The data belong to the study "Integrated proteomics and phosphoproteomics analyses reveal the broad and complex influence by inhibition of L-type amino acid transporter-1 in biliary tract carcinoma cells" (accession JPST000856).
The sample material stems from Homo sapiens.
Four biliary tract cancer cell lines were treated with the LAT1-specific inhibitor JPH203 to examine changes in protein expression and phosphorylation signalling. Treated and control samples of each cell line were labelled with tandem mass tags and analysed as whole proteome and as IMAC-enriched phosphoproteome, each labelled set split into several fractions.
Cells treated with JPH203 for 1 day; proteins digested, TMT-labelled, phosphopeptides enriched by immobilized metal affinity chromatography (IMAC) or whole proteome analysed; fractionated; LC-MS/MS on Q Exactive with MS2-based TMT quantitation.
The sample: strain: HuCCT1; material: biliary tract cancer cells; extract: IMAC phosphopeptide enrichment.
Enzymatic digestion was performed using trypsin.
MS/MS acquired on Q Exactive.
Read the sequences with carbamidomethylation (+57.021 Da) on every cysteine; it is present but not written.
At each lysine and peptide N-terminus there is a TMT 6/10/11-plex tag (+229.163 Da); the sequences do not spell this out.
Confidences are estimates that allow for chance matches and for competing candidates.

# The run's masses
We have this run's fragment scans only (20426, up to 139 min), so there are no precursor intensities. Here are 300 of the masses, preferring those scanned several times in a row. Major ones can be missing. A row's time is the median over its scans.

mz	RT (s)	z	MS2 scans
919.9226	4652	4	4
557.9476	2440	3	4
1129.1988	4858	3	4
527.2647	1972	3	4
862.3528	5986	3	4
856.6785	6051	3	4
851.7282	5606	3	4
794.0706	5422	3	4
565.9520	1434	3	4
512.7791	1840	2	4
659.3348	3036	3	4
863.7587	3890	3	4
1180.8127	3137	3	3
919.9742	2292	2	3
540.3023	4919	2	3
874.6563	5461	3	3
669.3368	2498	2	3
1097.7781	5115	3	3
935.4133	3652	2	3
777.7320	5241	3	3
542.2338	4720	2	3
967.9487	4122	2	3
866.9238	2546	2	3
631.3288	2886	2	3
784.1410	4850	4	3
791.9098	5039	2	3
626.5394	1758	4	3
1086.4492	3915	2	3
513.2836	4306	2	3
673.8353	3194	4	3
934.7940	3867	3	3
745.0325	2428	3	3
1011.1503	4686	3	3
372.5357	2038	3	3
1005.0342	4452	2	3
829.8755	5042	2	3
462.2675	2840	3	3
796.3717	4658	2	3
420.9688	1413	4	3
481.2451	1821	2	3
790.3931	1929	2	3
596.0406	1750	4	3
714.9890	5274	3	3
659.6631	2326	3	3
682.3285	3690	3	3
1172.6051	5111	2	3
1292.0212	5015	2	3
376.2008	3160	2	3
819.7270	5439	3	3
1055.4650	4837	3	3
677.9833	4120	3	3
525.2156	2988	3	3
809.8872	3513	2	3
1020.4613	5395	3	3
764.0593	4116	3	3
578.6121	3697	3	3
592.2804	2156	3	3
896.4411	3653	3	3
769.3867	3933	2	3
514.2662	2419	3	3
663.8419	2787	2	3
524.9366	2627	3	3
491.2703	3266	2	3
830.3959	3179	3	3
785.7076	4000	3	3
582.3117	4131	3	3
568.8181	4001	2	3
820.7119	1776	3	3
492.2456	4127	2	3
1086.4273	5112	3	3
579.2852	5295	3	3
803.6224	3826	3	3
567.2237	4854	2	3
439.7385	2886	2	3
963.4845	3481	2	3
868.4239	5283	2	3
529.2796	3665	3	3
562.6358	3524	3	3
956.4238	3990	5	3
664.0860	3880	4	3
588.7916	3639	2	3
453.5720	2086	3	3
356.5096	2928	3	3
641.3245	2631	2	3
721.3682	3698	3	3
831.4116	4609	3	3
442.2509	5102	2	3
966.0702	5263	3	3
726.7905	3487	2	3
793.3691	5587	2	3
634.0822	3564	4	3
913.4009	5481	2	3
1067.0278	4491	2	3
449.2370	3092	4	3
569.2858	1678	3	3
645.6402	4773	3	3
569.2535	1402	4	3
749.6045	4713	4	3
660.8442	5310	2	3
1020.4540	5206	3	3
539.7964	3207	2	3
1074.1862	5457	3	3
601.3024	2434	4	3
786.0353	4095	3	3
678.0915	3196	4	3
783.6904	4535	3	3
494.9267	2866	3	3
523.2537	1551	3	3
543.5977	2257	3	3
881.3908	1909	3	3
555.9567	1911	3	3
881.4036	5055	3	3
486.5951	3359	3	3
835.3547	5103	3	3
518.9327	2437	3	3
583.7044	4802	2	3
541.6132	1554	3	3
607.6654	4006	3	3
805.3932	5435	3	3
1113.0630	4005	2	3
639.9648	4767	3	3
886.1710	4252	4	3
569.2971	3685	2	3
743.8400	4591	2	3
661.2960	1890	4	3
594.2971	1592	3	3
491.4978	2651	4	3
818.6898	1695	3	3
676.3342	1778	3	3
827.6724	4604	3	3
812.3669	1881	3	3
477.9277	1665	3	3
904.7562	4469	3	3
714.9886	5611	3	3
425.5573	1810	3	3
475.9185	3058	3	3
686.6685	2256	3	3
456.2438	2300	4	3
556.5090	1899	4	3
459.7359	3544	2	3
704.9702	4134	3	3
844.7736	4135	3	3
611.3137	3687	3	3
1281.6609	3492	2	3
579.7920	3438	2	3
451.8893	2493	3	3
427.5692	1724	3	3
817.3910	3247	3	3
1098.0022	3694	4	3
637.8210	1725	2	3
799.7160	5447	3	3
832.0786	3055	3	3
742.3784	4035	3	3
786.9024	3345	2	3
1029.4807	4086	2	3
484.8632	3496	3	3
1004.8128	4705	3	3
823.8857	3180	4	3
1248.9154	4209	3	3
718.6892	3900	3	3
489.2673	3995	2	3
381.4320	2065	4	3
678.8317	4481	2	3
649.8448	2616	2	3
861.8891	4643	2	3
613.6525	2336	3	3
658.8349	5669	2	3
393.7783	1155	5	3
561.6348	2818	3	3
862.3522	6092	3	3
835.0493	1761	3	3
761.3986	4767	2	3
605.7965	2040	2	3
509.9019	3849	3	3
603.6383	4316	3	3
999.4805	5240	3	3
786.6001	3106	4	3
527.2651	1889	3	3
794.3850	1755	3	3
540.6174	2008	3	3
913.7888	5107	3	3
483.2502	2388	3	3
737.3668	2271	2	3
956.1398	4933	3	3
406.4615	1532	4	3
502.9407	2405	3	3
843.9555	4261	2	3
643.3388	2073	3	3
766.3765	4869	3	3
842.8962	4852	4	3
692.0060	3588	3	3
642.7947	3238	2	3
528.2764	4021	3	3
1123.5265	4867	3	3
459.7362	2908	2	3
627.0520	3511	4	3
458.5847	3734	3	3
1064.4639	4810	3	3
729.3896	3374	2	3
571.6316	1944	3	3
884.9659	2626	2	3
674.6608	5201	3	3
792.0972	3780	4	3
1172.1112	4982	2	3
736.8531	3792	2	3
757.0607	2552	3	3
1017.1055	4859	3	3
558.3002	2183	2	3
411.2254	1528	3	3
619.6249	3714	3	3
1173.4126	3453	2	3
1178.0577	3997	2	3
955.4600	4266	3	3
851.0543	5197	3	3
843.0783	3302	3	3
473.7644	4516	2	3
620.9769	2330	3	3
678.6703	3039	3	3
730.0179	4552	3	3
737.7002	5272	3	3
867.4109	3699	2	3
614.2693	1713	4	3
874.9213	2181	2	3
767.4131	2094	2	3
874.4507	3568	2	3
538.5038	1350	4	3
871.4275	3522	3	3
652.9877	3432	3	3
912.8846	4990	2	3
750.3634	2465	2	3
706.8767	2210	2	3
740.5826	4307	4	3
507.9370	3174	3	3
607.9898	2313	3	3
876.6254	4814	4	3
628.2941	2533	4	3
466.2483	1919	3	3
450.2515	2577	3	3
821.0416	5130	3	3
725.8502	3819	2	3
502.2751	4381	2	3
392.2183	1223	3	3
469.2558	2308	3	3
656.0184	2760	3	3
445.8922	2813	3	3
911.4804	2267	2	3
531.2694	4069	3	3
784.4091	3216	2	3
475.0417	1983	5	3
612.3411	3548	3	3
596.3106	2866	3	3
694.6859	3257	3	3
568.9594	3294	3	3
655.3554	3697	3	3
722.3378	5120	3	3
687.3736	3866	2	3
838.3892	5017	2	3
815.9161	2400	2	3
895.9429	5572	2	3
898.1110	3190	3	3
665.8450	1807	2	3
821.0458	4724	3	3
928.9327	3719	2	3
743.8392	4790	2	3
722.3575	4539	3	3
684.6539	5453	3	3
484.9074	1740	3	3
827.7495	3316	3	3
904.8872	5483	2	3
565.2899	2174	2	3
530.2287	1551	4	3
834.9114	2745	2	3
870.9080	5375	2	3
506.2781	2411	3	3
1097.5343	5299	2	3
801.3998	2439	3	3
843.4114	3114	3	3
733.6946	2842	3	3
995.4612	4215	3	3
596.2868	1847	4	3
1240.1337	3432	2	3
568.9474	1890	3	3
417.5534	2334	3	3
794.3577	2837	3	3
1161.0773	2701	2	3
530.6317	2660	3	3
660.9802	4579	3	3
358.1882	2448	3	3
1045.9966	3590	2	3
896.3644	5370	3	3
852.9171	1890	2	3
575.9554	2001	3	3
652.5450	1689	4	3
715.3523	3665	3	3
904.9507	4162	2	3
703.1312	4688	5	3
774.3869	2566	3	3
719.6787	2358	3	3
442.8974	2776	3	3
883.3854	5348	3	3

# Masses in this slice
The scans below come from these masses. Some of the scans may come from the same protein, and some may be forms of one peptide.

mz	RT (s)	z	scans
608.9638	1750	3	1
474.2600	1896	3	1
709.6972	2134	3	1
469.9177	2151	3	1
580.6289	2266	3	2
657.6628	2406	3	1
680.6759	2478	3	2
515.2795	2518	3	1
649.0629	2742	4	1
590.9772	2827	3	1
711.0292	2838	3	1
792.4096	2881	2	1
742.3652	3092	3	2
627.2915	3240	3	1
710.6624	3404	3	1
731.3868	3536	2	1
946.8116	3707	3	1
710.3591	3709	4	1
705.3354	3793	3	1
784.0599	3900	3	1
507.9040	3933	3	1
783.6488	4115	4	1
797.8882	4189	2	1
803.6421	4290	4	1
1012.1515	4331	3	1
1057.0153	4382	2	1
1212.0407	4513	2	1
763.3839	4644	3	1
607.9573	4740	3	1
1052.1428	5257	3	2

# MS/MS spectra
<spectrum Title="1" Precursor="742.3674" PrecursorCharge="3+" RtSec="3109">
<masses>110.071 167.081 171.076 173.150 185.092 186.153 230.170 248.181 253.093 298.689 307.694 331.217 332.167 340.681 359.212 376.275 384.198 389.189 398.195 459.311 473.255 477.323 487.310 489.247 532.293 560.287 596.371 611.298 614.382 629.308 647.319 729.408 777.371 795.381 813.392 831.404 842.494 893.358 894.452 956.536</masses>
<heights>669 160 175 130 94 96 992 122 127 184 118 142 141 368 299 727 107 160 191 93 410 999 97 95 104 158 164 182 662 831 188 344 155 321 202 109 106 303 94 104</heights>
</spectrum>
Fragment annotation:
y1+: 376.275
y2+: 477.323
y3+: 614.382
y3++: 307.694
y4+: 729.408
y5+: 842.494
y6+: 956.536
b1+: 359.212
b2+: 473.255
b3+: 560.287
b4+: 647.319
b6+: 831.404
y2-H2O+: 459.311
y3-H2O+: 596.371
y3-H2O++: 298.689
b4-H2O+: 629.308
b6-H2O+: 813.392
a1+: 331.217
a3+: 532.293
int SP-H2O: 167.081
int SP: 185.092
int DH: 253.093
Imm-H: 110.071
cleaved tag: 230.170
Potential peptides:
- ENSSPSVT[Phospho]SANLDHTK - 0.50
- ENSSPSVTS[Phospho]ANLDHTK - 0.35
- ENSSPS[Phospho]VTSANLDHTK - 0.05
- ENSS[Phospho]PSVTSANLDHTK - 0.05
The peaks do not settle the modification site.
Source protein: Cyclin-K (CCNK, O75909)

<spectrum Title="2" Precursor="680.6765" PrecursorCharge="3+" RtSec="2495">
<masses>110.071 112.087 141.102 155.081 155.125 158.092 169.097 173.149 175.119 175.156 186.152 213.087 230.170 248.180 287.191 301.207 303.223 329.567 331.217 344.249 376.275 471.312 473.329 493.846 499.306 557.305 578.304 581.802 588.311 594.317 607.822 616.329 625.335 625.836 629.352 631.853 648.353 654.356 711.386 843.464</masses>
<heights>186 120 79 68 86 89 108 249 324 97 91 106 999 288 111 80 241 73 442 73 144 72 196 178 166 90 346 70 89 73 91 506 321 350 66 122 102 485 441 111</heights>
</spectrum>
Fragment annotation:
y1+: 175.119
y5+: 557.305
y6+: 654.356
b1+: 331.217
b3+: 499.306
b5+: 711.386
y1-NH3+: 158.092
y12-H3PO4++: 616.329
b10-H3PO4++: 594.317
a1+: 303.223
a3+: 471.312
Imm-R-NH3: 112.087
cleaved tag: 230.170
Potential peptides:
- TPAPDPGS[Phospho]PRTPPPTSR - 0.50
- TPAPDPGSPRT[Phospho]PPPTSR - 0.40
The peaks do not settle the modification site.
Source protein: DnaJ homolog subfamily C member 30, mitochondrial (DNAJC30, Q96LL9)

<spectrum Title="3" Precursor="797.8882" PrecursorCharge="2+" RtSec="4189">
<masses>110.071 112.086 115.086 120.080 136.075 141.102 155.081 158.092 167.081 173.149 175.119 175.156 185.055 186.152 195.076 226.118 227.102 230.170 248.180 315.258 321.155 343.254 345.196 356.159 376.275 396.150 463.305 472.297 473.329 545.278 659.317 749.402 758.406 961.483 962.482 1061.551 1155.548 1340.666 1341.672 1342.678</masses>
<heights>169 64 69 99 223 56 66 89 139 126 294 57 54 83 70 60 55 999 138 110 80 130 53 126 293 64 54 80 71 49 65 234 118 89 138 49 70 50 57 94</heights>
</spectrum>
Fragment annotation:
y1+: 175.119
b1+: 343.254
b2+: 472.297
y1-NH3+: 158.092
y2-NH3+: 321.155
b7-H3PO4+: 961.483
a1+: 315.258
Imm-R-NH3: 112.086
Imm-Y: 136.075
cleaved tag: 230.170
Potential peptides:
- IEEGT[Phospho]YGVVYR - 0.75
- IEEGTY[Phospho]GVVYR - 0.15
The peaks do not settle the modification site.
Source protein: Cyclin-dependent kinase 11B (CDK11B, P21127) (or a close relative)

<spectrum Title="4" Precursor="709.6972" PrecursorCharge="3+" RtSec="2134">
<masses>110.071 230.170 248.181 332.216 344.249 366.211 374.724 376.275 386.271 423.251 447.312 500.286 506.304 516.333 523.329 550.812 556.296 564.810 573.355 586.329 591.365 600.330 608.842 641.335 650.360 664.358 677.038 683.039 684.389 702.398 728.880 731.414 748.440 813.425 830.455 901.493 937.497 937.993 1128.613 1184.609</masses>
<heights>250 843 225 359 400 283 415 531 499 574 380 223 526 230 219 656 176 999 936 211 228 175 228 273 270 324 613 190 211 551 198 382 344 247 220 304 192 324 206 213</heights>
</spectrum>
Fragment annotation:
y1+: 376.275
y2+: 447.312
b1+: 386.271
b2+: 523.329
b5+: 748.440
b5++: 374.724
b6++: 423.251
b8++: 500.286
b9+: 1128.613
b9++: 564.810
b10++: 600.330
b11++: 664.358
b12++: 728.880
y3-H3PO4+: 516.333
y4-H3PO4+: 573.355
y5-H3PO4+: 702.398
y6-H3PO4+: 830.455
y7-H3PO4+: 901.493
y10-H3PO4+: 1184.609
y11-H3PO4++: 641.335
b2-NH3+: 506.304
b5-NH3+: 731.414
b5-NH3++: 366.211
b9-NH3++: 556.296
p-H3PO4+++: 677.038
Imm-H: 110.071
cleaved tag: 230.170
Potential peptides:
- RHPAGPPGEAQEGS[Phospho]AK - 0.99
Source protein: LLGL scribble cell polarity complex component 2 (LLGL2, Q6P1M3)

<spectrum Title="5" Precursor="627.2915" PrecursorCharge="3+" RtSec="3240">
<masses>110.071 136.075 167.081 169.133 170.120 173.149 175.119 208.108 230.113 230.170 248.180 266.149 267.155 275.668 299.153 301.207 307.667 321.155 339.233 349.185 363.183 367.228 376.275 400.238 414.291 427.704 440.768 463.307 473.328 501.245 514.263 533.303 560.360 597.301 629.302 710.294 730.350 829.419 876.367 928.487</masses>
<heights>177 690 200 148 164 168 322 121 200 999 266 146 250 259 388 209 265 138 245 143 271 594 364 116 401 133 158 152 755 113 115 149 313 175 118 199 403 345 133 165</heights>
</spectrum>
Fragment annotation:
y1+: 175.119
y3+: 501.245
y4+: 629.302
y5+: 730.350
y6+: 829.419
y7+: 928.487
b1+: 367.228
b2+: 514.263
y2-NH3+: 321.155
b3-H3PO4+: 597.301
b3-H3PO4++: 299.153
b4-H3PO4++: 363.183
b5-H3PO4++: 427.704
a1+: 339.233
int TQ: 230.113
Imm-H: 110.071
Imm-Y: 136.075
cleaved tag: 230.170
Potential peptides:
- HM[Oxidation]T[Phospho]QEVVTQYYR - 0.99
Source protein: Serine/threonine-protein kinase NLK (NLK, Q9UBE8)

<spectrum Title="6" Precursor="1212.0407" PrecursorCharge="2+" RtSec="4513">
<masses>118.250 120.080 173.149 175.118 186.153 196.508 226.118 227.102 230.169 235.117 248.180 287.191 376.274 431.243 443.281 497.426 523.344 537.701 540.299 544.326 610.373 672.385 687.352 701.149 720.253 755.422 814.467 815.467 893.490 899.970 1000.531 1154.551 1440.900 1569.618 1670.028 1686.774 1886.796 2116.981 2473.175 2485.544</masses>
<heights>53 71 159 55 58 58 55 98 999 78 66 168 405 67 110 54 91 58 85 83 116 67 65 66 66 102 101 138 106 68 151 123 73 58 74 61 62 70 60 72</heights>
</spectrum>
Fragment annotation:
y1+: 376.274
y2+: 523.344
y3+: 610.373
y5+: 814.467
y7+: 1000.531
b1+: 287.191
b4-H3PO4+: 540.299
a3+: 443.281
Imm-F: 120.080
cleaved tag: 230.169
Potential peptides:
- GPSS[Phospho]EGPEEEDGEGFSFK - 0.60
- GPS[Phospho]SEGPEEEDGEGFSFK - 0.30
The peaks do not settle the modification site.
Source protein: Matrix-remodeling-associated protein 7 (MXRA7, P84157)

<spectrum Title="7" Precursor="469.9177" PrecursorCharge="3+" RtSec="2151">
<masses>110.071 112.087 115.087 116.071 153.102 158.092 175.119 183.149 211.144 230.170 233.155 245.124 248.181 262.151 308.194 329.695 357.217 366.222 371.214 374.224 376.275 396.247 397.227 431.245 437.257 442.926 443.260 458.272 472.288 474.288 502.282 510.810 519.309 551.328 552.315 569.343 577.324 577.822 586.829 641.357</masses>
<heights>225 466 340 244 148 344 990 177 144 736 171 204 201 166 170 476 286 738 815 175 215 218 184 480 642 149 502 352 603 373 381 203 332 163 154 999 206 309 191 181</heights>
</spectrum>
Fragment annotation:
y1+: 175.119
y2+: 262.151
y4+: 472.288
y5+: 569.343
b2+: 374.224
b3+: 431.245
b4+: 502.282
b5++: 329.695
y1-NH3+: 158.092
y2-NH3+: 245.124
y5-H2O+: 551.328
y5-NH3+: 552.315
b5-NH3+: 641.357
b6-H3PO4++: 371.214
a4+: 474.288
p-H3PO4+++: 437.257
int PL-CO: 183.149
int PL: 211.144
int PPL: 308.194
Imm-R-NH3: 112.087
cleaved tag: 230.170
Potential peptides:
- GSGART[Phospho]PPLSR - 0.99
Source protein: TSC22 domain family protein 4 (TSC22D4, Q9Y3Q8)

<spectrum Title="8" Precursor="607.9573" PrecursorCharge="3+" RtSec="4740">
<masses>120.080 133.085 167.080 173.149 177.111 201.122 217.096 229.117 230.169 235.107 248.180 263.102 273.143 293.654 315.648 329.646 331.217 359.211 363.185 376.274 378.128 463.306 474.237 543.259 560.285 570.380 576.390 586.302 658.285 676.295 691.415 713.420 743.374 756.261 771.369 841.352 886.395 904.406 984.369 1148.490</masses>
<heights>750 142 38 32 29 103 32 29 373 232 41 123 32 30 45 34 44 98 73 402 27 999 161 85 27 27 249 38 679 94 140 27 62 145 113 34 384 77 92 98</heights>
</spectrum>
Fragment annotation:
y1+: 376.274
y2+: 463.306
y3+: 576.390
y4+: 691.415
b1+: 359.211
b2+: 474.237
b4+: 756.261
b6+: 984.369
b3-H3PO4+: 543.259
b4-H3PO4+: 658.285
b5-H3PO4+: 771.369
b6-H3PO4+: 886.395
b8-H3PO4+: 1148.490
a1+: 331.217
int IS: 201.122
int DL: 229.117
int DF-CO: 235.107
int DF: 263.102
int DFD: 378.128
Imm-F: 120.080
cleaved tag: 230.169
Potential peptides:
- EDS[Phospho]DLDFDISK - 0.99
Source protein: U3 small nucleolar ribonucleoprotein protein MPP10 (MPHOSPH10, O00566)

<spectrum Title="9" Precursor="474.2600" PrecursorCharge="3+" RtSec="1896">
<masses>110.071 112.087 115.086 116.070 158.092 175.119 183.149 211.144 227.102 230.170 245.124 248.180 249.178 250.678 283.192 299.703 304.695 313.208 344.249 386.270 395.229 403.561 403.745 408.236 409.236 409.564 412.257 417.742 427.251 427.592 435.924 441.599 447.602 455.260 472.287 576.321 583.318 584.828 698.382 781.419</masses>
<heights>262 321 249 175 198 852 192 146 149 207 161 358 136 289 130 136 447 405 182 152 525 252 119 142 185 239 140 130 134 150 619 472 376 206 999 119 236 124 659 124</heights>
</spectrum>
Fragment annotation:
y1+: 175.119
y4+: 472.287
y6+: 698.382
b1+: 386.270
y1-NH3+: 158.092
y2-NH3+: 245.124
y4-NH3+: 455.260
y5-H2O+: 583.318
y7-H3PO4+: 781.419
b3-H3PO4++: 313.208
p-H3PO4+++: 441.599
int PL-CO: 183.149
int PL: 211.144
int PE: 227.102
Imm-R-NH3: 112.087
cleaved tag: 230.170
Potential peptides:
- RRT[Phospho]PEPLSR - 0.99
Source protein: Protein HID1 (HID1, Q8IV36)

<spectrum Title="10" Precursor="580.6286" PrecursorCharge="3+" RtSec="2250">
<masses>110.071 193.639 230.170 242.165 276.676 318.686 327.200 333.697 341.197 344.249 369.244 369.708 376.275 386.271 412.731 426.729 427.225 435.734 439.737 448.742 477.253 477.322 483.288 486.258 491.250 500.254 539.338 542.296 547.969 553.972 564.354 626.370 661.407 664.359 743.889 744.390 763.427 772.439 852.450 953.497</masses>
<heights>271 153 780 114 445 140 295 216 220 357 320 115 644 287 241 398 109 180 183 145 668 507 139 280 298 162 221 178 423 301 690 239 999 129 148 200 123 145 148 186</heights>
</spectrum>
Fragment annotation:
y1+: 376.275
y2+: 477.322
y3+: 564.354
y4+: 661.407
b1+: 386.271
b1++: 193.639
b2++: 242.165
y5-H2O+: 772.439
b3-H3PO4++: 276.676
b4-H3PO4++: 341.197
b5-H3PO4++: 369.708
b6-H3PO4+: 852.450
b6-H3PO4++: 426.729
b7-H3PO4++: 491.250
p-H3PO4+++: 547.969
cleaved tag: 230.170
Potential peptides:
- RPS[Phospho]EGNEPSTK - 0.99
Source protein: Transmembrane protein 237 (TMEM237, Q96Q45)

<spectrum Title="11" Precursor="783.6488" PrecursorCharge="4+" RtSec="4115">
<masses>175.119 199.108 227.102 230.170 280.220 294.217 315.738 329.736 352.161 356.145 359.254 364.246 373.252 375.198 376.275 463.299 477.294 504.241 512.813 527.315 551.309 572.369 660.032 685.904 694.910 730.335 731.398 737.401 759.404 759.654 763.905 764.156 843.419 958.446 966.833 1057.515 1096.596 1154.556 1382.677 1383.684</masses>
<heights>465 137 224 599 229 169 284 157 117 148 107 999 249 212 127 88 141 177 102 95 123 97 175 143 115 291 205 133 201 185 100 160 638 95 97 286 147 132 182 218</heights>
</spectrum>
Fragment annotation:
y1+: 175.119
y3+: 375.198
y4+: 504.241
y6+: 730.335
y7+: 843.419
y8+: 958.446
y9+: 1057.515
y12+: 1382.677
b1++: 294.217
b2++: 329.736
b3-H3PO4++: 364.246
b5-H3PO4++: 477.294
b6-H3PO4++: 512.813
int TP: 199.108
int PE: 227.102
int PEE: 356.145
cleaved tag: 230.170
y12+ 13C: 1383.684
Potential peptides:
- KAS[Phospho]PEAASTPRDPIDVDLPEEAER - 0.98
Source protein: Protein PML (PML, P29590)

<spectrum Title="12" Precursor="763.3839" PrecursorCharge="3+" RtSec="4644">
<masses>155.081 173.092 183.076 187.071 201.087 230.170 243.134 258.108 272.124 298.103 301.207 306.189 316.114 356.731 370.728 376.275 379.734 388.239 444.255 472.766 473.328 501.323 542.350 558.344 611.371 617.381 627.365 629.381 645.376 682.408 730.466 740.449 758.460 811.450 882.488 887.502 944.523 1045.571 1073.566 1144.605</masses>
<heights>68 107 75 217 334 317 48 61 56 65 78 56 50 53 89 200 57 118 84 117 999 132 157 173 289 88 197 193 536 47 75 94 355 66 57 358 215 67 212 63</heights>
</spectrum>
Fragment annotation: none made
Potential peptides: no confident match

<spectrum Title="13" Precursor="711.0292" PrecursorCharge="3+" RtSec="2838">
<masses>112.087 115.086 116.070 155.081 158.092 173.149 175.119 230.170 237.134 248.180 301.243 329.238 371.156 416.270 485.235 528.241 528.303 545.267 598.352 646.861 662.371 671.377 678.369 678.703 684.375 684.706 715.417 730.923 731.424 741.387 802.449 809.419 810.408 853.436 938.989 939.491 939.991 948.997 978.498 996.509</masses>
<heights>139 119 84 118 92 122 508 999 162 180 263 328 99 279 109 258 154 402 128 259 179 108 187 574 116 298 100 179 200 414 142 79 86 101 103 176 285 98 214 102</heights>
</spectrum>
Fragment annotation:
y1+: 175.119
y5+: 545.267
y7+: 741.387
b1+: 329.238
b2+: 416.270
b5+: 715.417
b6+: 802.449
b8++: 528.303
y1-NH3+: 158.092
y5-NH3+: 528.241
y8-H3PO4+: 810.408
y10-H3PO4+: 978.498
y16-H3PO4++: 809.419
b11-H3PO4++: 646.861
a1+: 301.243
p-H3PO4+++: 678.369
int PG: 155.081
int PGSE: 371.156
Imm-R-NH3: 112.087
cleaved tag: 230.170
Potential peptides:
- VSPTTSPRPAS[Phospho]PVPGSER - 0.99
Source protein: GAS2-like protein 1 (GAS2L1, Q99501)

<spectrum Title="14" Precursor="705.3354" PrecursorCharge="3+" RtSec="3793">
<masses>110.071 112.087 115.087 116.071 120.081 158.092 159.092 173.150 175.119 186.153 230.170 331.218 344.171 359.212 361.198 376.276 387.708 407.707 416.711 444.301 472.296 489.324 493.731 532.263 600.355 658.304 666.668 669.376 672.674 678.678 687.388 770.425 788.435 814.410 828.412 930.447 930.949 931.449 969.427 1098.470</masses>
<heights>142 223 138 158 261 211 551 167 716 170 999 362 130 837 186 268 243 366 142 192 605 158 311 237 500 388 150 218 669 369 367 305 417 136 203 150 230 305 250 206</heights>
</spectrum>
Fragment annotation:
y1+: 175.119
y2+: 361.198
y4+: 532.263
b1+: 359.212
b2+: 472.296
b3+: 600.355
b4+: 687.388
b5+: 788.435
y1-NH3+: 158.092
y2-NH3+: 344.171
y6-H3PO4+: 658.304
y7-H3PO4+: 814.410
y7-H3PO4++: 407.707
y9-H3PO4++: 493.731
b4-H2O+: 669.376
b5-H2O+: 770.425
b14-H3PO4++: 828.412
a1+: 331.218
a2+: 444.301
p-H3PO4+++: 672.674
Imm-R-NH3: 112.087
Imm-W: 159.092
cleaved tag: 230.170
Potential peptides:
- EIQSTLEGDRGS[Phospho]GNWR - 0.99
Source protein: LLGL scribble cell polarity complex component 2 (LLGL2, Q6P1M3)

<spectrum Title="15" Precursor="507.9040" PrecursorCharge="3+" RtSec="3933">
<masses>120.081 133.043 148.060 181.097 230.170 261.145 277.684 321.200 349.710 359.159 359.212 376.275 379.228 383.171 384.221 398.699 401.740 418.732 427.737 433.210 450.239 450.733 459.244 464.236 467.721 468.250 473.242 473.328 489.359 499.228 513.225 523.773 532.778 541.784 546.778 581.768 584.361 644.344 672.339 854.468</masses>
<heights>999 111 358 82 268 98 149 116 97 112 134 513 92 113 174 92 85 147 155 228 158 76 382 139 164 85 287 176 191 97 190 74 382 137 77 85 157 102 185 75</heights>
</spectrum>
Fragment annotation:
y1+: 148.060
y2+: 261.145
b5++: 398.699
b3-H3PO4++: 277.684
b4-H3PO4++: 321.200
b5-H3PO4++: 349.710
b6-H2O++: 433.210
b7-H3PO4++: 473.242
b7-H2O++: 513.225
b8-H3PO4++: 546.778
Imm-F: 120.081
Imm-C(cam): 133.043
cleaved tag: 230.170
Potential peptides:
- RVS[Phospho]SGSCFALE - 0.90
- RVSS[Phospho]GSCFALE - 0.10
The peaks do not settle the modification site.
Source protein: Mitochondrial carrier homolog 1 (MTCH1, Q9NZJ7)

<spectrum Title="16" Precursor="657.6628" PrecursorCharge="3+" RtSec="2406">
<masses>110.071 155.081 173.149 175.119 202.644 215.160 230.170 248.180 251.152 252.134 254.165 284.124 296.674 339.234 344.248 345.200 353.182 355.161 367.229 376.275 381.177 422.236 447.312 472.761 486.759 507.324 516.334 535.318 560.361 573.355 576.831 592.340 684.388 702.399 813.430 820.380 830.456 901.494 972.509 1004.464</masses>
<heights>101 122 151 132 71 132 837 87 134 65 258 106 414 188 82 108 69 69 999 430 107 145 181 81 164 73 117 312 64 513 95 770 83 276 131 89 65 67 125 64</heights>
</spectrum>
Compared with scan 4, the neutral mass is about 156.10 Da lighter. Shared peaks include scan 4's y1+ and y2+. Moved by the same mass, divided by the ion's charge: scan 4's b2+ to 367.229 (b1+ here), b5+ to 592.340 (b4+ here), b5++ to 296.674 (b4++ here), b6++ to 345.200 (b5++ here), b8++ to 422.236 (b7++ here).
Fragment annotation:
y1+: 376.275
y2+: 447.312
b1+: 367.229
b3+: 535.318
b4+: 592.340
b4++: 296.674
b5++: 345.200
b7++: 422.236
b8+: 972.509
b8++: 486.759
y3-H3PO4+: 516.334
y4-H3PO4+: 573.355
y5-H3PO4+: 702.399
y6-H3PO4+: 830.456
y7-H3PO4+: 901.494
a1+: 339.234
a3+: 507.324
int GP: 155.081
int GPP: 252.134
int PGE: 284.124
int PGEA: 355.161
int PPGE: 381.177
Imm-H: 110.071
cleaved tag: 230.170
Potential peptides:
- HPAGPPGEAQEGS[Phospho]AK - 0.99
Source protein: LLGL scribble cell polarity complex component 2 (LLGL2, Q6P1M3)

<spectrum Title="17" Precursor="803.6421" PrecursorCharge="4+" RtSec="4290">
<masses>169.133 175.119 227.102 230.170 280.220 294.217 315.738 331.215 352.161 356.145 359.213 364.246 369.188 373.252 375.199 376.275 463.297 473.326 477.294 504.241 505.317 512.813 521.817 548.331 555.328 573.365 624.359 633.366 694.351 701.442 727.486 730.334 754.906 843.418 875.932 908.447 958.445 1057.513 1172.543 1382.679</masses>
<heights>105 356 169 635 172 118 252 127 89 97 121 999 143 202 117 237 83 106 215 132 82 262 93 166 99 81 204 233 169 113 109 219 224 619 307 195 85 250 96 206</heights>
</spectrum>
Against scan 11, the neutral mass is about 79.97 Da heavier. Shared peaks include scan 11's y1+, y3+, y4+, y6+, y7+, y8+, y9+ and y12+.
Fragment annotation:
y1+: 175.119
y3+: 375.199
y4+: 504.241
y6+: 730.334
y7+: 843.418
y8+: 958.445
y9+: 1057.513
y10+: 1172.543
y12+: 1382.679
y15++: 875.932
b1++: 294.217
b3-H3PO4+: 727.486
b3-H3PO4++: 364.246
b5-H3PO4++: 477.294
b6-H3PO4++: 512.813
b7-H3PO4++: 548.331
int PE: 227.102
int PEE: 356.145
int PRD: 369.188
int PRDPID: 694.351
cleaved tag: 230.170
Potential peptides:
- KAS[Phospho]PEAAST[Phospho]PRDPIDVDLPEEAER - 0.80
- KAS[Phospho]PEAAS[Phospho]TPRDPIDVDLPEEAER - 0.15
The peaks do not settle the modification site.
Source protein: Protein PML (PML, P29590)

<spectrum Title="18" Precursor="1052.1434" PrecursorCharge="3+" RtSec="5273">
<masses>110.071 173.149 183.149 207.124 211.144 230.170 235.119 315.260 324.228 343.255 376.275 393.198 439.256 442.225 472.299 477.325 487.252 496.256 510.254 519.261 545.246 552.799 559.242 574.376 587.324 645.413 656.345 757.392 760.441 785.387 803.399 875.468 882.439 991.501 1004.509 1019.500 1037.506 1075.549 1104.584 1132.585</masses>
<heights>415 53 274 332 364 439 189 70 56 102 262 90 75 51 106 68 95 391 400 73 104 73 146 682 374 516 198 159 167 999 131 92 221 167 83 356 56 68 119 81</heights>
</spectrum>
Fragment annotation:
y1+: 376.275
y2+: 477.325
y3+: 574.376
y4+: 645.413
y5+: 760.441
y6+: 875.468
y7+: 1004.509
y8+: 1075.549
b1+: 343.255
b2+: 472.299
b3+: 587.324
b7++: 559.242
b4-H3PO4+: 656.345
b5-H3PO4+: 785.387
b6-H3PO4+: 882.439
b7-H3PO4++: 510.254
b8-H3PO4+: 1132.585
a1+: 315.260
int IP-CO: 183.149
int PH-CO: 207.124
int IP: 211.144
int PH: 235.119
int IPL: 324.228
int PLID: 439.256
Imm-H: 110.071
cleaved tag: 230.170
Potential peptides:
- IEDS[Phospho]EPHIPLIDDT[Phospho]DAEDDAPTK - 0.99
Source protein: Plasma membrane calcium-transporting ATPase 1 (ATP2B1, P20020)

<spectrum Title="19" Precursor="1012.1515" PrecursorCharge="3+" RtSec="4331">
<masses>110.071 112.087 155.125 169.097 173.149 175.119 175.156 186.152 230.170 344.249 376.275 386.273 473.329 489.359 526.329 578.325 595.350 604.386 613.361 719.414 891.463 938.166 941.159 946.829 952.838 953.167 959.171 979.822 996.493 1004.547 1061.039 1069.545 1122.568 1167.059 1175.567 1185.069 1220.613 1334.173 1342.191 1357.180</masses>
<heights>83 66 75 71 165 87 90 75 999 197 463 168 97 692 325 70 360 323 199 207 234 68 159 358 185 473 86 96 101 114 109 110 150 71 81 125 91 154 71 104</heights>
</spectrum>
Fragment annotation:
y1+: 376.275
y2+: 489.359
y3+: 604.386
y4+: 719.414
y6+: 891.463
y7+: 1004.547
b1+: 386.273
b3-H2O+: 526.329
b4-H3PO4+: 613.361
Imm-R-NH3: 112.087
cleaved tag: 230.170
Potential peptides:
- RGTS[Phospho]PRPPEGGLGYS[Phospho]QLGDDDLK picked at isotope +1 - 0.40
- RGTS[Phospho]PRPPEGGLGY[Phospho]SQLGDDDLK picked at isotope +1 - 0.20
- RGTSPRPPEGGLGY[Phospho]S[Phospho]QLGDDDLK picked at isotope +1 - 0.15
- RGT[Phospho]SPRPPEGGLGYS[Phospho]QLGDDDLK picked at isotope +1 - 0.10
- something else - 0.15
The peaks do not settle the modification site.
Source protein: Cyclin-dependent kinase 11B (CDK11B, P21127) (or a close relative)

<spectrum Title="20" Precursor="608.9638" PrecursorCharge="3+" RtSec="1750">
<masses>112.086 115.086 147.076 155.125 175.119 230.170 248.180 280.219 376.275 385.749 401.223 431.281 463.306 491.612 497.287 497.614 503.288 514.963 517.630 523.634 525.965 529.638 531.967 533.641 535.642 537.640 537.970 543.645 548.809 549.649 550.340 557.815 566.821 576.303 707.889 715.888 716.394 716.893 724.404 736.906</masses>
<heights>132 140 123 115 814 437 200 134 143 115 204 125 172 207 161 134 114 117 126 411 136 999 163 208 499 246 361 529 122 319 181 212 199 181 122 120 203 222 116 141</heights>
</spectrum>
Fragment annotation:
y1+: 376.275
y2+: 463.306
y3+: 550.340
y5+: 724.404
p-H3PO4+++: 576.303
Imm-R-NH3: 112.086
cleaved tag: 230.170
Potential peptides:
- RSASS[Phospho]ESSSSSSK - 0.25
- RSAS[Phospho]SESSSSSSK - 0.20
- RSASSES[Phospho]SSSSSK - 0.15
- RSASSESS[Phospho]SSSSK - 0.15
- something else - 0.25
The peaks do not settle the modification site.
Source protein: Transcription initiation factor IIE subunit beta (GTF2E2, P29084), if the peptide is right

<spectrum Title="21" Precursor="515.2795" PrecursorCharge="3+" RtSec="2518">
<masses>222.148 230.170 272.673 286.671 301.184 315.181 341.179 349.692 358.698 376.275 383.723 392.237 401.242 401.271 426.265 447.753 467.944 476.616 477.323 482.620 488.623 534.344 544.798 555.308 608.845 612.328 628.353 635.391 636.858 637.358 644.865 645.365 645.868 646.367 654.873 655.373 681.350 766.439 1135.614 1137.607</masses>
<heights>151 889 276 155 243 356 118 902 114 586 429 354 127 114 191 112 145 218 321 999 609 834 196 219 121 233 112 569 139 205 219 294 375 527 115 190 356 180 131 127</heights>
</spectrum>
Fragment annotation:
y1+: 376.275
y2+: 477.323
y3+: 534.344
y4+: 635.391
b2++: 222.148
b3++: 286.671
b4++: 315.181
b2-NH3+: 426.265
b3-NH3+: 555.308
b4-NH3+: 612.328
b5-H3PO4++: 349.692
p-H3PO4+++: 482.620
cleaved tag: 230.170
Potential peptides:
- GREGS[Phospho]LTGTK - 0.99
Source protein: Brefeldin A-inhibited guanine nucleotide-exchange protein 1 (ARFGEF1, Q9Y6D6)

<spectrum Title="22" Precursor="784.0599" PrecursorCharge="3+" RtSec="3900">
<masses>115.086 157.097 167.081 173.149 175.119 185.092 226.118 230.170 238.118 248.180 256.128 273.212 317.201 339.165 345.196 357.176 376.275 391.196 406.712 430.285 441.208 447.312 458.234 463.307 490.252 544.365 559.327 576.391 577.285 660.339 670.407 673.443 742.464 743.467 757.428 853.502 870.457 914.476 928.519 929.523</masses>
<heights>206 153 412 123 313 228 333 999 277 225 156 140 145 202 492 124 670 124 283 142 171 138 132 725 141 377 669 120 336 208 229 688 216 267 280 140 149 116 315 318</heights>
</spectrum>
Fragment annotation:
y1+: 376.275
y2+: 447.312
y3+: 544.365
b1+: 317.201
b2+: 430.285
b3+: 559.327
y5-H3PO4+: 670.407
y7-H3PO4+: 914.476
int PQQS: 441.208
cleaved tag: 230.170
Potential peptides:
- SLEPEPQQSLEDGS[Phospho]PAK - 0.98
Source protein: Protein HID1 (HID1, Q8IV36)

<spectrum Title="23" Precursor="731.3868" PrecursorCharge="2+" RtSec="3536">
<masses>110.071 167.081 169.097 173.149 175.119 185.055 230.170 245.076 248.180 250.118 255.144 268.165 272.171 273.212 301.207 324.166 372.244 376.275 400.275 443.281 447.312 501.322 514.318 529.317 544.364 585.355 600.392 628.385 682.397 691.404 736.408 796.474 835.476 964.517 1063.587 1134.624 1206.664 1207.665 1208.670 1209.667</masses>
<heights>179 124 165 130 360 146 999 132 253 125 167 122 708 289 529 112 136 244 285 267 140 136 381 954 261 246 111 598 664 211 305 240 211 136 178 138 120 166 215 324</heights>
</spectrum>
Fragment annotation:
y1+: 175.119
y2+: 272.171
b1+: 301.207
b2+: 400.275
b3+: 529.317
b4+: 628.385
b6+: 796.474
y2-NH3+: 255.144
y7-H3PO4+: 736.408
y8-H3PO4+: 835.476
y9-H3PO4+: 964.517
y10-H3PO4+: 1063.587
a1+: 273.212
a3+: 501.322
a4+: 600.392
p-H3PO4++: 682.397
int PA: 169.097
int VPA: 268.165
cleaved tag: 230.170
Potential peptides:
- AVEVPAVQS[Phospho]PR - 0.99
Source protein: Sororin (CDCA5, Q96FF9)

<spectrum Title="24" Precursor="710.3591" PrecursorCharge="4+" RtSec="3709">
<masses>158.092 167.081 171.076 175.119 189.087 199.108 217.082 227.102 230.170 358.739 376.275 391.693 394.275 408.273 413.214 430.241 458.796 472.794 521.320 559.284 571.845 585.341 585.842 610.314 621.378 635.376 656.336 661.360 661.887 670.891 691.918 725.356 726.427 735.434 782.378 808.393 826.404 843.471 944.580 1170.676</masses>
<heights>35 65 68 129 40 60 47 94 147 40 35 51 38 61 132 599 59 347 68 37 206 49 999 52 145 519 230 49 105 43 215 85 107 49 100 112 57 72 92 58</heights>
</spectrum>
Fragment annotation:
y1+: 175.119
y4+: 430.241
y5+: 559.284
y6+: 656.336
b2++: 358.739
b3++: 408.273
b4+: 944.580
b4++: 472.794
b5++: 521.320
b6+: 1170.676
b6++: 585.842
b7++: 635.376
b8++: 691.918
b9++: 735.434
b11++: 843.471
y1-NH3+: 158.092
y4-NH3+: 413.214
y7-H3PO4+: 725.356
y8-H3PO4+: 826.404
b9-H2O++: 726.427
int ST-H2O: 171.076
int ST: 189.087
int EP-CO: 199.108
int TD: 217.082
int EP: 227.102
cleaved tag: 230.170
Potential peptides:
- EKVEPEVLSTDTQTS[Phospho]PEPGTR - 0.95
Source protein: Lysine-specific demethylase 5A (KDM5A, P29375)

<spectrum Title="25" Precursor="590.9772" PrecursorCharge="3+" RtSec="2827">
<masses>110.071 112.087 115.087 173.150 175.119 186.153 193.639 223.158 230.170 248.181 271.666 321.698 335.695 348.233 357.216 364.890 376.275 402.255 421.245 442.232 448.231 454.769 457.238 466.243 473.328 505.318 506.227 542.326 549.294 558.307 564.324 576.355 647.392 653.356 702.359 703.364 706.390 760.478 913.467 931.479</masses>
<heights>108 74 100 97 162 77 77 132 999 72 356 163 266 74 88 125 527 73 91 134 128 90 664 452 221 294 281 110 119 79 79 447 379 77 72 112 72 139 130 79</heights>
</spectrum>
Fragment annotation:
y1+: 376.275
y2+: 505.318
y3+: 576.355
y4+: 647.392
y5+: 760.478
b1++: 193.639
b7++: 506.227
b3-H3PO4+: 542.326
b3-H3PO4++: 271.666
b4-H3PO4++: 335.695
b7-H3PO4+: 913.467
b7-H3PO4++: 457.238
b9-H3PO4++: 549.294
Imm-R-NH3: 112.087
cleaved tag: 230.170
Potential peptides:
- RSS[Phospho]QAGDIAAEK - 0.80
- RS[Phospho]SQAGDIAAEK - 0.15
The peaks do not settle the modification site.
Source protein: Histone-lysine N-methyltransferase SETD5 (SETD5, Q9C0A6)

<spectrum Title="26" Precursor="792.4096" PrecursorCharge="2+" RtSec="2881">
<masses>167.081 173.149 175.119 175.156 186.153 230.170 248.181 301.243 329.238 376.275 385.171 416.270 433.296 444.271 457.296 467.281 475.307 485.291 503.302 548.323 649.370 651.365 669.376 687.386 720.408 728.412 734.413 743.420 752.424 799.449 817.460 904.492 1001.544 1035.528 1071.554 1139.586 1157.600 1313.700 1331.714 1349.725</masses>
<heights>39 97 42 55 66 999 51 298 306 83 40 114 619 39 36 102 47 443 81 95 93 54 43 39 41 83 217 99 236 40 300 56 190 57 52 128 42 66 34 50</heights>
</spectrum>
Fragment annotation:
y1+: 376.275
y2+: 433.296
y3+: 548.323
y4+: 649.370
y5+: 720.408
y6+: 817.460
y7+: 904.492
y8+: 1001.544
b1+: 329.238
b2+: 416.270
y6-H2O+: 799.449
y10-H3PO4+: 1157.600
b3-H3PO4+: 485.291
b5-H3PO4+: 669.376
a1+: 301.243
p-H3PO4++: 743.420
int PATD: 385.171
cleaved tag: 230.170
Potential peptides:
- VSS[Phospho]PSPATDGK - 0.95
Source protein: PHD finger protein 20-like protein 1 (PHF20L1, A8MW92)

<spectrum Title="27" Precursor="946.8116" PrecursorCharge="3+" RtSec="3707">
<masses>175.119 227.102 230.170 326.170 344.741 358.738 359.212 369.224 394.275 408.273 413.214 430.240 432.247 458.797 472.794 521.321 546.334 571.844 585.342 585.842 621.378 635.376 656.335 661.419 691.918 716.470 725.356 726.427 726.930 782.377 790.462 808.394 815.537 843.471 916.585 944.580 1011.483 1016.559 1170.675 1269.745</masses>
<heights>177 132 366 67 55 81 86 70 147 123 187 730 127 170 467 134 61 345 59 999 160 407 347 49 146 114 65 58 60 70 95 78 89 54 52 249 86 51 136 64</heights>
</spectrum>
The same neutral mass as scan 24, at another charge and at about the same time. The peaks in common include that scan's b6+, b6++, b7++, b8++, b11++, y1+, y4+ and y6+.
Fragment annotation:
y1+: 175.119
y4+: 430.240
y6+: 656.335
b1+: 359.212
b2+: 716.470
b2++: 358.738
b3+: 815.537
b3++: 408.273
b4+: 944.580
b4++: 472.794
b5++: 521.321
b6+: 1170.675
b6++: 585.842
b7+: 1269.745
b7++: 635.376
b8++: 691.918
b11++: 843.471
y4-NH3+: 413.214
y7-H3PO4+: 725.356
b9-H2O++: 726.427
a4+: 916.585
int EP: 227.102
int VEP: 326.170
cleaved tag: 230.170
b9-H2O++ 13C: 726.930
Potential peptides:
- EKVEPEVLSTDTQTS[Phospho]PEPGTR - 0.90
Source protein: Lysine-specific demethylase 5A (KDM5A, P29375)

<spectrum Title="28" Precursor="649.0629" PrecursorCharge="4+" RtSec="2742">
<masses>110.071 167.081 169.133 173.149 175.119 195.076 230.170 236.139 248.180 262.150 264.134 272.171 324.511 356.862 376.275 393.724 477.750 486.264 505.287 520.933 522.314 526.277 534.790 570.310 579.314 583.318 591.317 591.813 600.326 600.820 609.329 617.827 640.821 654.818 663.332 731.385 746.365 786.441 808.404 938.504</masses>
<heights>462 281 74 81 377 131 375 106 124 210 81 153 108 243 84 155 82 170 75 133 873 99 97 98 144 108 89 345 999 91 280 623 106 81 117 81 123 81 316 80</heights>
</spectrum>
Fragment annotation:
y1+: 175.119
y4+: 522.314
y8+: 808.404
b4+: 786.441
b4++: 393.724
b6++: 486.264
b6+++: 324.511
b7++: 534.790
b7+++: 356.862
b8++: 583.318
b9++: 663.332
y4-NH3+: 505.287
b6-NH3++: 477.750
b7-NH3++: 526.277
b9-NH3++: 654.818
b11-H3PO4++: 746.365
Imm-H: 110.071
cleaved tag: 230.170
Potential peptides:
- RREDQGPPCPS[Phospho]PVGGGDPLHR - 0.90
Source protein: Polycystin-2 (PKD2, Q13563)

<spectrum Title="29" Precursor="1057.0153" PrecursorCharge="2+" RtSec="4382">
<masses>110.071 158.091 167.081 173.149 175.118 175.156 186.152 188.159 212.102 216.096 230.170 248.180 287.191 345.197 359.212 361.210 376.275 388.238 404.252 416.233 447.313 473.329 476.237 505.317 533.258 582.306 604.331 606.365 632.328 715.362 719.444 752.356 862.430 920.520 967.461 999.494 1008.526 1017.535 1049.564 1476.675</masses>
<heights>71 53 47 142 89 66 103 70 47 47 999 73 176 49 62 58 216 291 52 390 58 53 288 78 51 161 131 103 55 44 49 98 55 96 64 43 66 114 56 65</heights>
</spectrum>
Fragment annotation:
y1+: 376.275
y2+: 505.317
y3+: 606.365
y4+: 719.444
y6+: 920.520
y7+: 1049.564
b1+: 287.191
b2+: 416.233
b4-H3PO4+: 582.306
a2+: 388.238
cleaved tag: 230.170
Potential peptides:
- GEPS[Phospho]PTWESNITEK - 0.95
Source protein: Histone-lysine N-methyltransferase SETD5 (SETD5, Q9C0A6)

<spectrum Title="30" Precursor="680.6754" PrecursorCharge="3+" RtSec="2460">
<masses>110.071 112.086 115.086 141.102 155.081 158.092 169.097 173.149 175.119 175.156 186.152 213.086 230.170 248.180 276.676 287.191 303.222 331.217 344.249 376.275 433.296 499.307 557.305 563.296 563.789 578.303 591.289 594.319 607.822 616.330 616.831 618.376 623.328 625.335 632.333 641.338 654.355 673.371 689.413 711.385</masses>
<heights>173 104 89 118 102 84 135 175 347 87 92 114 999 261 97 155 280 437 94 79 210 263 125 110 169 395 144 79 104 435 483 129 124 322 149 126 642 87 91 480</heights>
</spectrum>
Fragment annotation:
y1+: 175.119
y5+: 557.305
y6+: 654.355
b1+: 331.217
b3+: 499.307
b5+: 711.385
y1-NH3+: 158.092
y12-H3PO4++: 616.330
b10-H3PO4++: 594.319
a1+: 303.222
Imm-R-NH3: 112.086
cleaved tag: 230.170
y12-H3PO4++ 13C: 616.831
Potential peptides:
- TPAPDPGS[Phospho]PRTPPPTSR - 0.50
- TPAPDPGSPRT[Phospho]PPPTSR - 0.35
The peaks do not settle the modification site.
Source protein: DnaJ homolog subfamily C member 30, mitochondrial (DNAJC30, Q96LL9)

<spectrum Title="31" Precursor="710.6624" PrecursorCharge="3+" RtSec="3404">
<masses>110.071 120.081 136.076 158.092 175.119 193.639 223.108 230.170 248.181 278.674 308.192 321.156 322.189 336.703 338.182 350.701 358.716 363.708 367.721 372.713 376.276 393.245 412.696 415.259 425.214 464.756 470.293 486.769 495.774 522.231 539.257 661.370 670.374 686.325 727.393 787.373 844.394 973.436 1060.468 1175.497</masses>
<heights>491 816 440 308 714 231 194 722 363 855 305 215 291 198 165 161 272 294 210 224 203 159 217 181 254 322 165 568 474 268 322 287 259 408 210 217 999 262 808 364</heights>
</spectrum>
Fragment annotation:
y1+: 175.119
y2+: 338.182
y3+: 425.214
y4+: 539.257
y5+: 686.325
y6+: 787.373
y7+: 844.394
y8+: 973.436
y9+: 1060.468
y10+: 1175.497
b1++: 193.639
y1-NH3+: 158.092
y2-NH3+: 321.156
y4-NH3+: 522.231
b2-NH3+: 470.293
b3-H3PO4++: 278.674
b4-H3PO4++: 322.189
b5-H3PO4++: 372.713
b5-H2O++: 412.696
b7-H3PO4++: 486.769
Imm-F: 120.081
Imm-Y: 136.076
cleaved tag: 230.170
Potential peptides:
- RTS[Phospho]STLDSEGTFNSYR - 0.80
- RT[Phospho]SSTLDSEGTFNSYR - 0.10
- RTSS[Phospho]TLDSEGTFNSYR - 0.05
The peaks do not settle the modification site.
Source protein: TBC1 domain family member 5 (TBC1D5, Q92609)

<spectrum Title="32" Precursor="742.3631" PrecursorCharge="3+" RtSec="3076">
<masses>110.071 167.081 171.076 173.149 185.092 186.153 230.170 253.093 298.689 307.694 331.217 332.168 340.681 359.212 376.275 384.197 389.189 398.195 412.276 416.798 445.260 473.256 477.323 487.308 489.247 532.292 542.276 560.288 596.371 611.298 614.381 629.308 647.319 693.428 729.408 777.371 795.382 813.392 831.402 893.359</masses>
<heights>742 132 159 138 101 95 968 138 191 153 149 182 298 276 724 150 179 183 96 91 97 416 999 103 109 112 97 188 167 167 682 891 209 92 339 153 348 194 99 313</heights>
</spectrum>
Fragment annotation:
y1+: 376.275
y2+: 477.323
y3+: 614.381
y3++: 307.694
y4+: 729.408
b1+: 359.212
b2+: 473.256
b3+: 560.288
b4+: 647.319
b6+: 831.402
y3-H2O+: 596.371
y3-H2O++: 298.689
b3-H2O+: 542.276
b4-H2O+: 629.308
b6-H2O+: 813.392
a1+: 331.217
a2+: 445.260
a3+: 532.292
int SP-H2O: 167.081
int SP: 185.092
int DH: 253.093
Imm-H: 110.071
cleaved tag: 230.170
Potential peptides:
- ENSSPSVT[Phospho]SANLDHTK - 0.45
- ENSSPSVTS[Phospho]ANLDHTK - 0.40
- ENSSPS[Phospho]VTSANLDHTK - 0.05
The peaks do not settle the modification site.
Source protein: Cyclin-K (CCNK, O75909)

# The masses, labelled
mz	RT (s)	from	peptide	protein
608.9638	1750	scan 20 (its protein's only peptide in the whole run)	RSASS[Phospho]ESSSSSSK (only a guess)	GTF2E2, if the peptide is right (rests on one peptide)
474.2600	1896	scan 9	RRT[Phospho]PEPLSR	HID1
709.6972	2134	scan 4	RHPAGPPGEAQEGS[Phospho]AK	LLGL2
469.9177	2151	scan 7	GSGART[Phospho]PPLSR	TSC22D4
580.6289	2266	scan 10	RPS[Phospho]EGNEPSTK	TMEM237
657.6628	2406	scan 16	HPAGPPGEAQEGS[Phospho]AK	LLGL2
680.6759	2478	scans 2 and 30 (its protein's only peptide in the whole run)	TPAPDPGS[Phospho]PRTPPPTSR (site uncertain)	DNAJC30 (rests on one peptide)
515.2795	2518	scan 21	GREGS[Phospho]LTGTK	ARFGEF1
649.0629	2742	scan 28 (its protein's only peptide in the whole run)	RREDQGPPCPS[Phospho]PVGGGDPLHR	PKD2 (rests on one peptide)
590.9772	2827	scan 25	RSS[Phospho]QAGDIAAEK (site uncertain)	SETD5
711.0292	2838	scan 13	VSPTTSPRPAS[Phospho]PVPGSER	GAS2L1
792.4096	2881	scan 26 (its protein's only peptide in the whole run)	VSS[Phospho]PSPATDGK	PHF20L1 (rests on one peptide)
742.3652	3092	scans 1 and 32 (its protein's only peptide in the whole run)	ENSSPSVT[Phospho]SANLDHTK (site uncertain)	CCNK (rests on one peptide)
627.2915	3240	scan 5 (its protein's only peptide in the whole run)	HM[Oxidation]T[Phospho]QEVVTQYYR	NLK (rests on one peptide)
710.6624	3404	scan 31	RTS[Phospho]STLDSEGTFNSYR (site uncertain)	TBC1D5
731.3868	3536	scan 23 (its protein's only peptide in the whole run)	AVEVPAVQS[Phospho]PR	CDCA5 (rests on one peptide)
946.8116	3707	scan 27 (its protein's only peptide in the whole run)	EKVEPEVLSTDTQTS[Phospho]PEPGTR	KDM5A (rests on one peptide)
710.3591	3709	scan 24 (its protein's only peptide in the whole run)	EKVEPEVLSTDTQTS[Phospho]PEPGTR	KDM5A (rests on one peptide)
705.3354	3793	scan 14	EIQSTLEGDRGS[Phospho]GNWR	LLGL2
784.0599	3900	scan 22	SLEPEPQQSLEDGS[Phospho]PAK	HID1
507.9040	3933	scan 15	RVS[Phospho]SGSCFALE (site uncertain)	MTCH1
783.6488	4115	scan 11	KAS[Phospho]PEAASTPRDPIDVDLPEEAER	PML
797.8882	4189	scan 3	IEEGT[Phospho]YGVVYR (site uncertain)	CDK11B (or a close relative)
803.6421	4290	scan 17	KAS[Phospho]PEAAST[Phospho]PRDPIDVDLPEEAER (site uncertain)	PML
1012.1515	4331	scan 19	RGTS[Phospho]PRPPEGGLGYS[Phospho]QLGDDDLK picked at isotope +1 (site uncertain)	CDK11B (or a close relative)
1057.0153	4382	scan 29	GEPS[Phospho]PTWESNITEK	SETD5
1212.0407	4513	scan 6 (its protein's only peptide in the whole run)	GPSS[Phospho]EGPEEEDGEGFSFK (site uncertain)	MXRA7 (rests on one peptide)
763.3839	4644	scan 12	unassigned	-
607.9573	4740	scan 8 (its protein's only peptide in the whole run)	EDS[Phospho]DLDFDISK	MPHOSPH10 (rests on one peptide)
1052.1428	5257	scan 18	IEDS[Phospho]EPHIPLIDDT[Phospho]DAEDDAPTK	ATP2B1

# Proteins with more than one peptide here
- Scans 3 and 19: 2 peptides of Cyclin-dependent kinase 11B (CDK11B, P21127). These scans cover residues 444-454 and 749-771 of its 795 residues. Each could also come from a close relative.
- Scans 4, 14 and 16: 3 peptides of LLGL scribble cell polarity complex component 2 (LLGL2, Q6P1M3). These scans cover residues 667-682 and 989-1004 of its 1020 residues.
- Scans 9 and 22: 2 peptides of Protein HID1 (HID1, Q8IV36). These scans cover residues 582-590 and 640-656 of its 788 residues.
- Scans 25 and 29: 2 peptides of Histone-lysine N-methyltransferase SETD5 (SETD5, Q9C0A6). These scans cover residues 589-600 and 1195-1208 of its 1442 residues.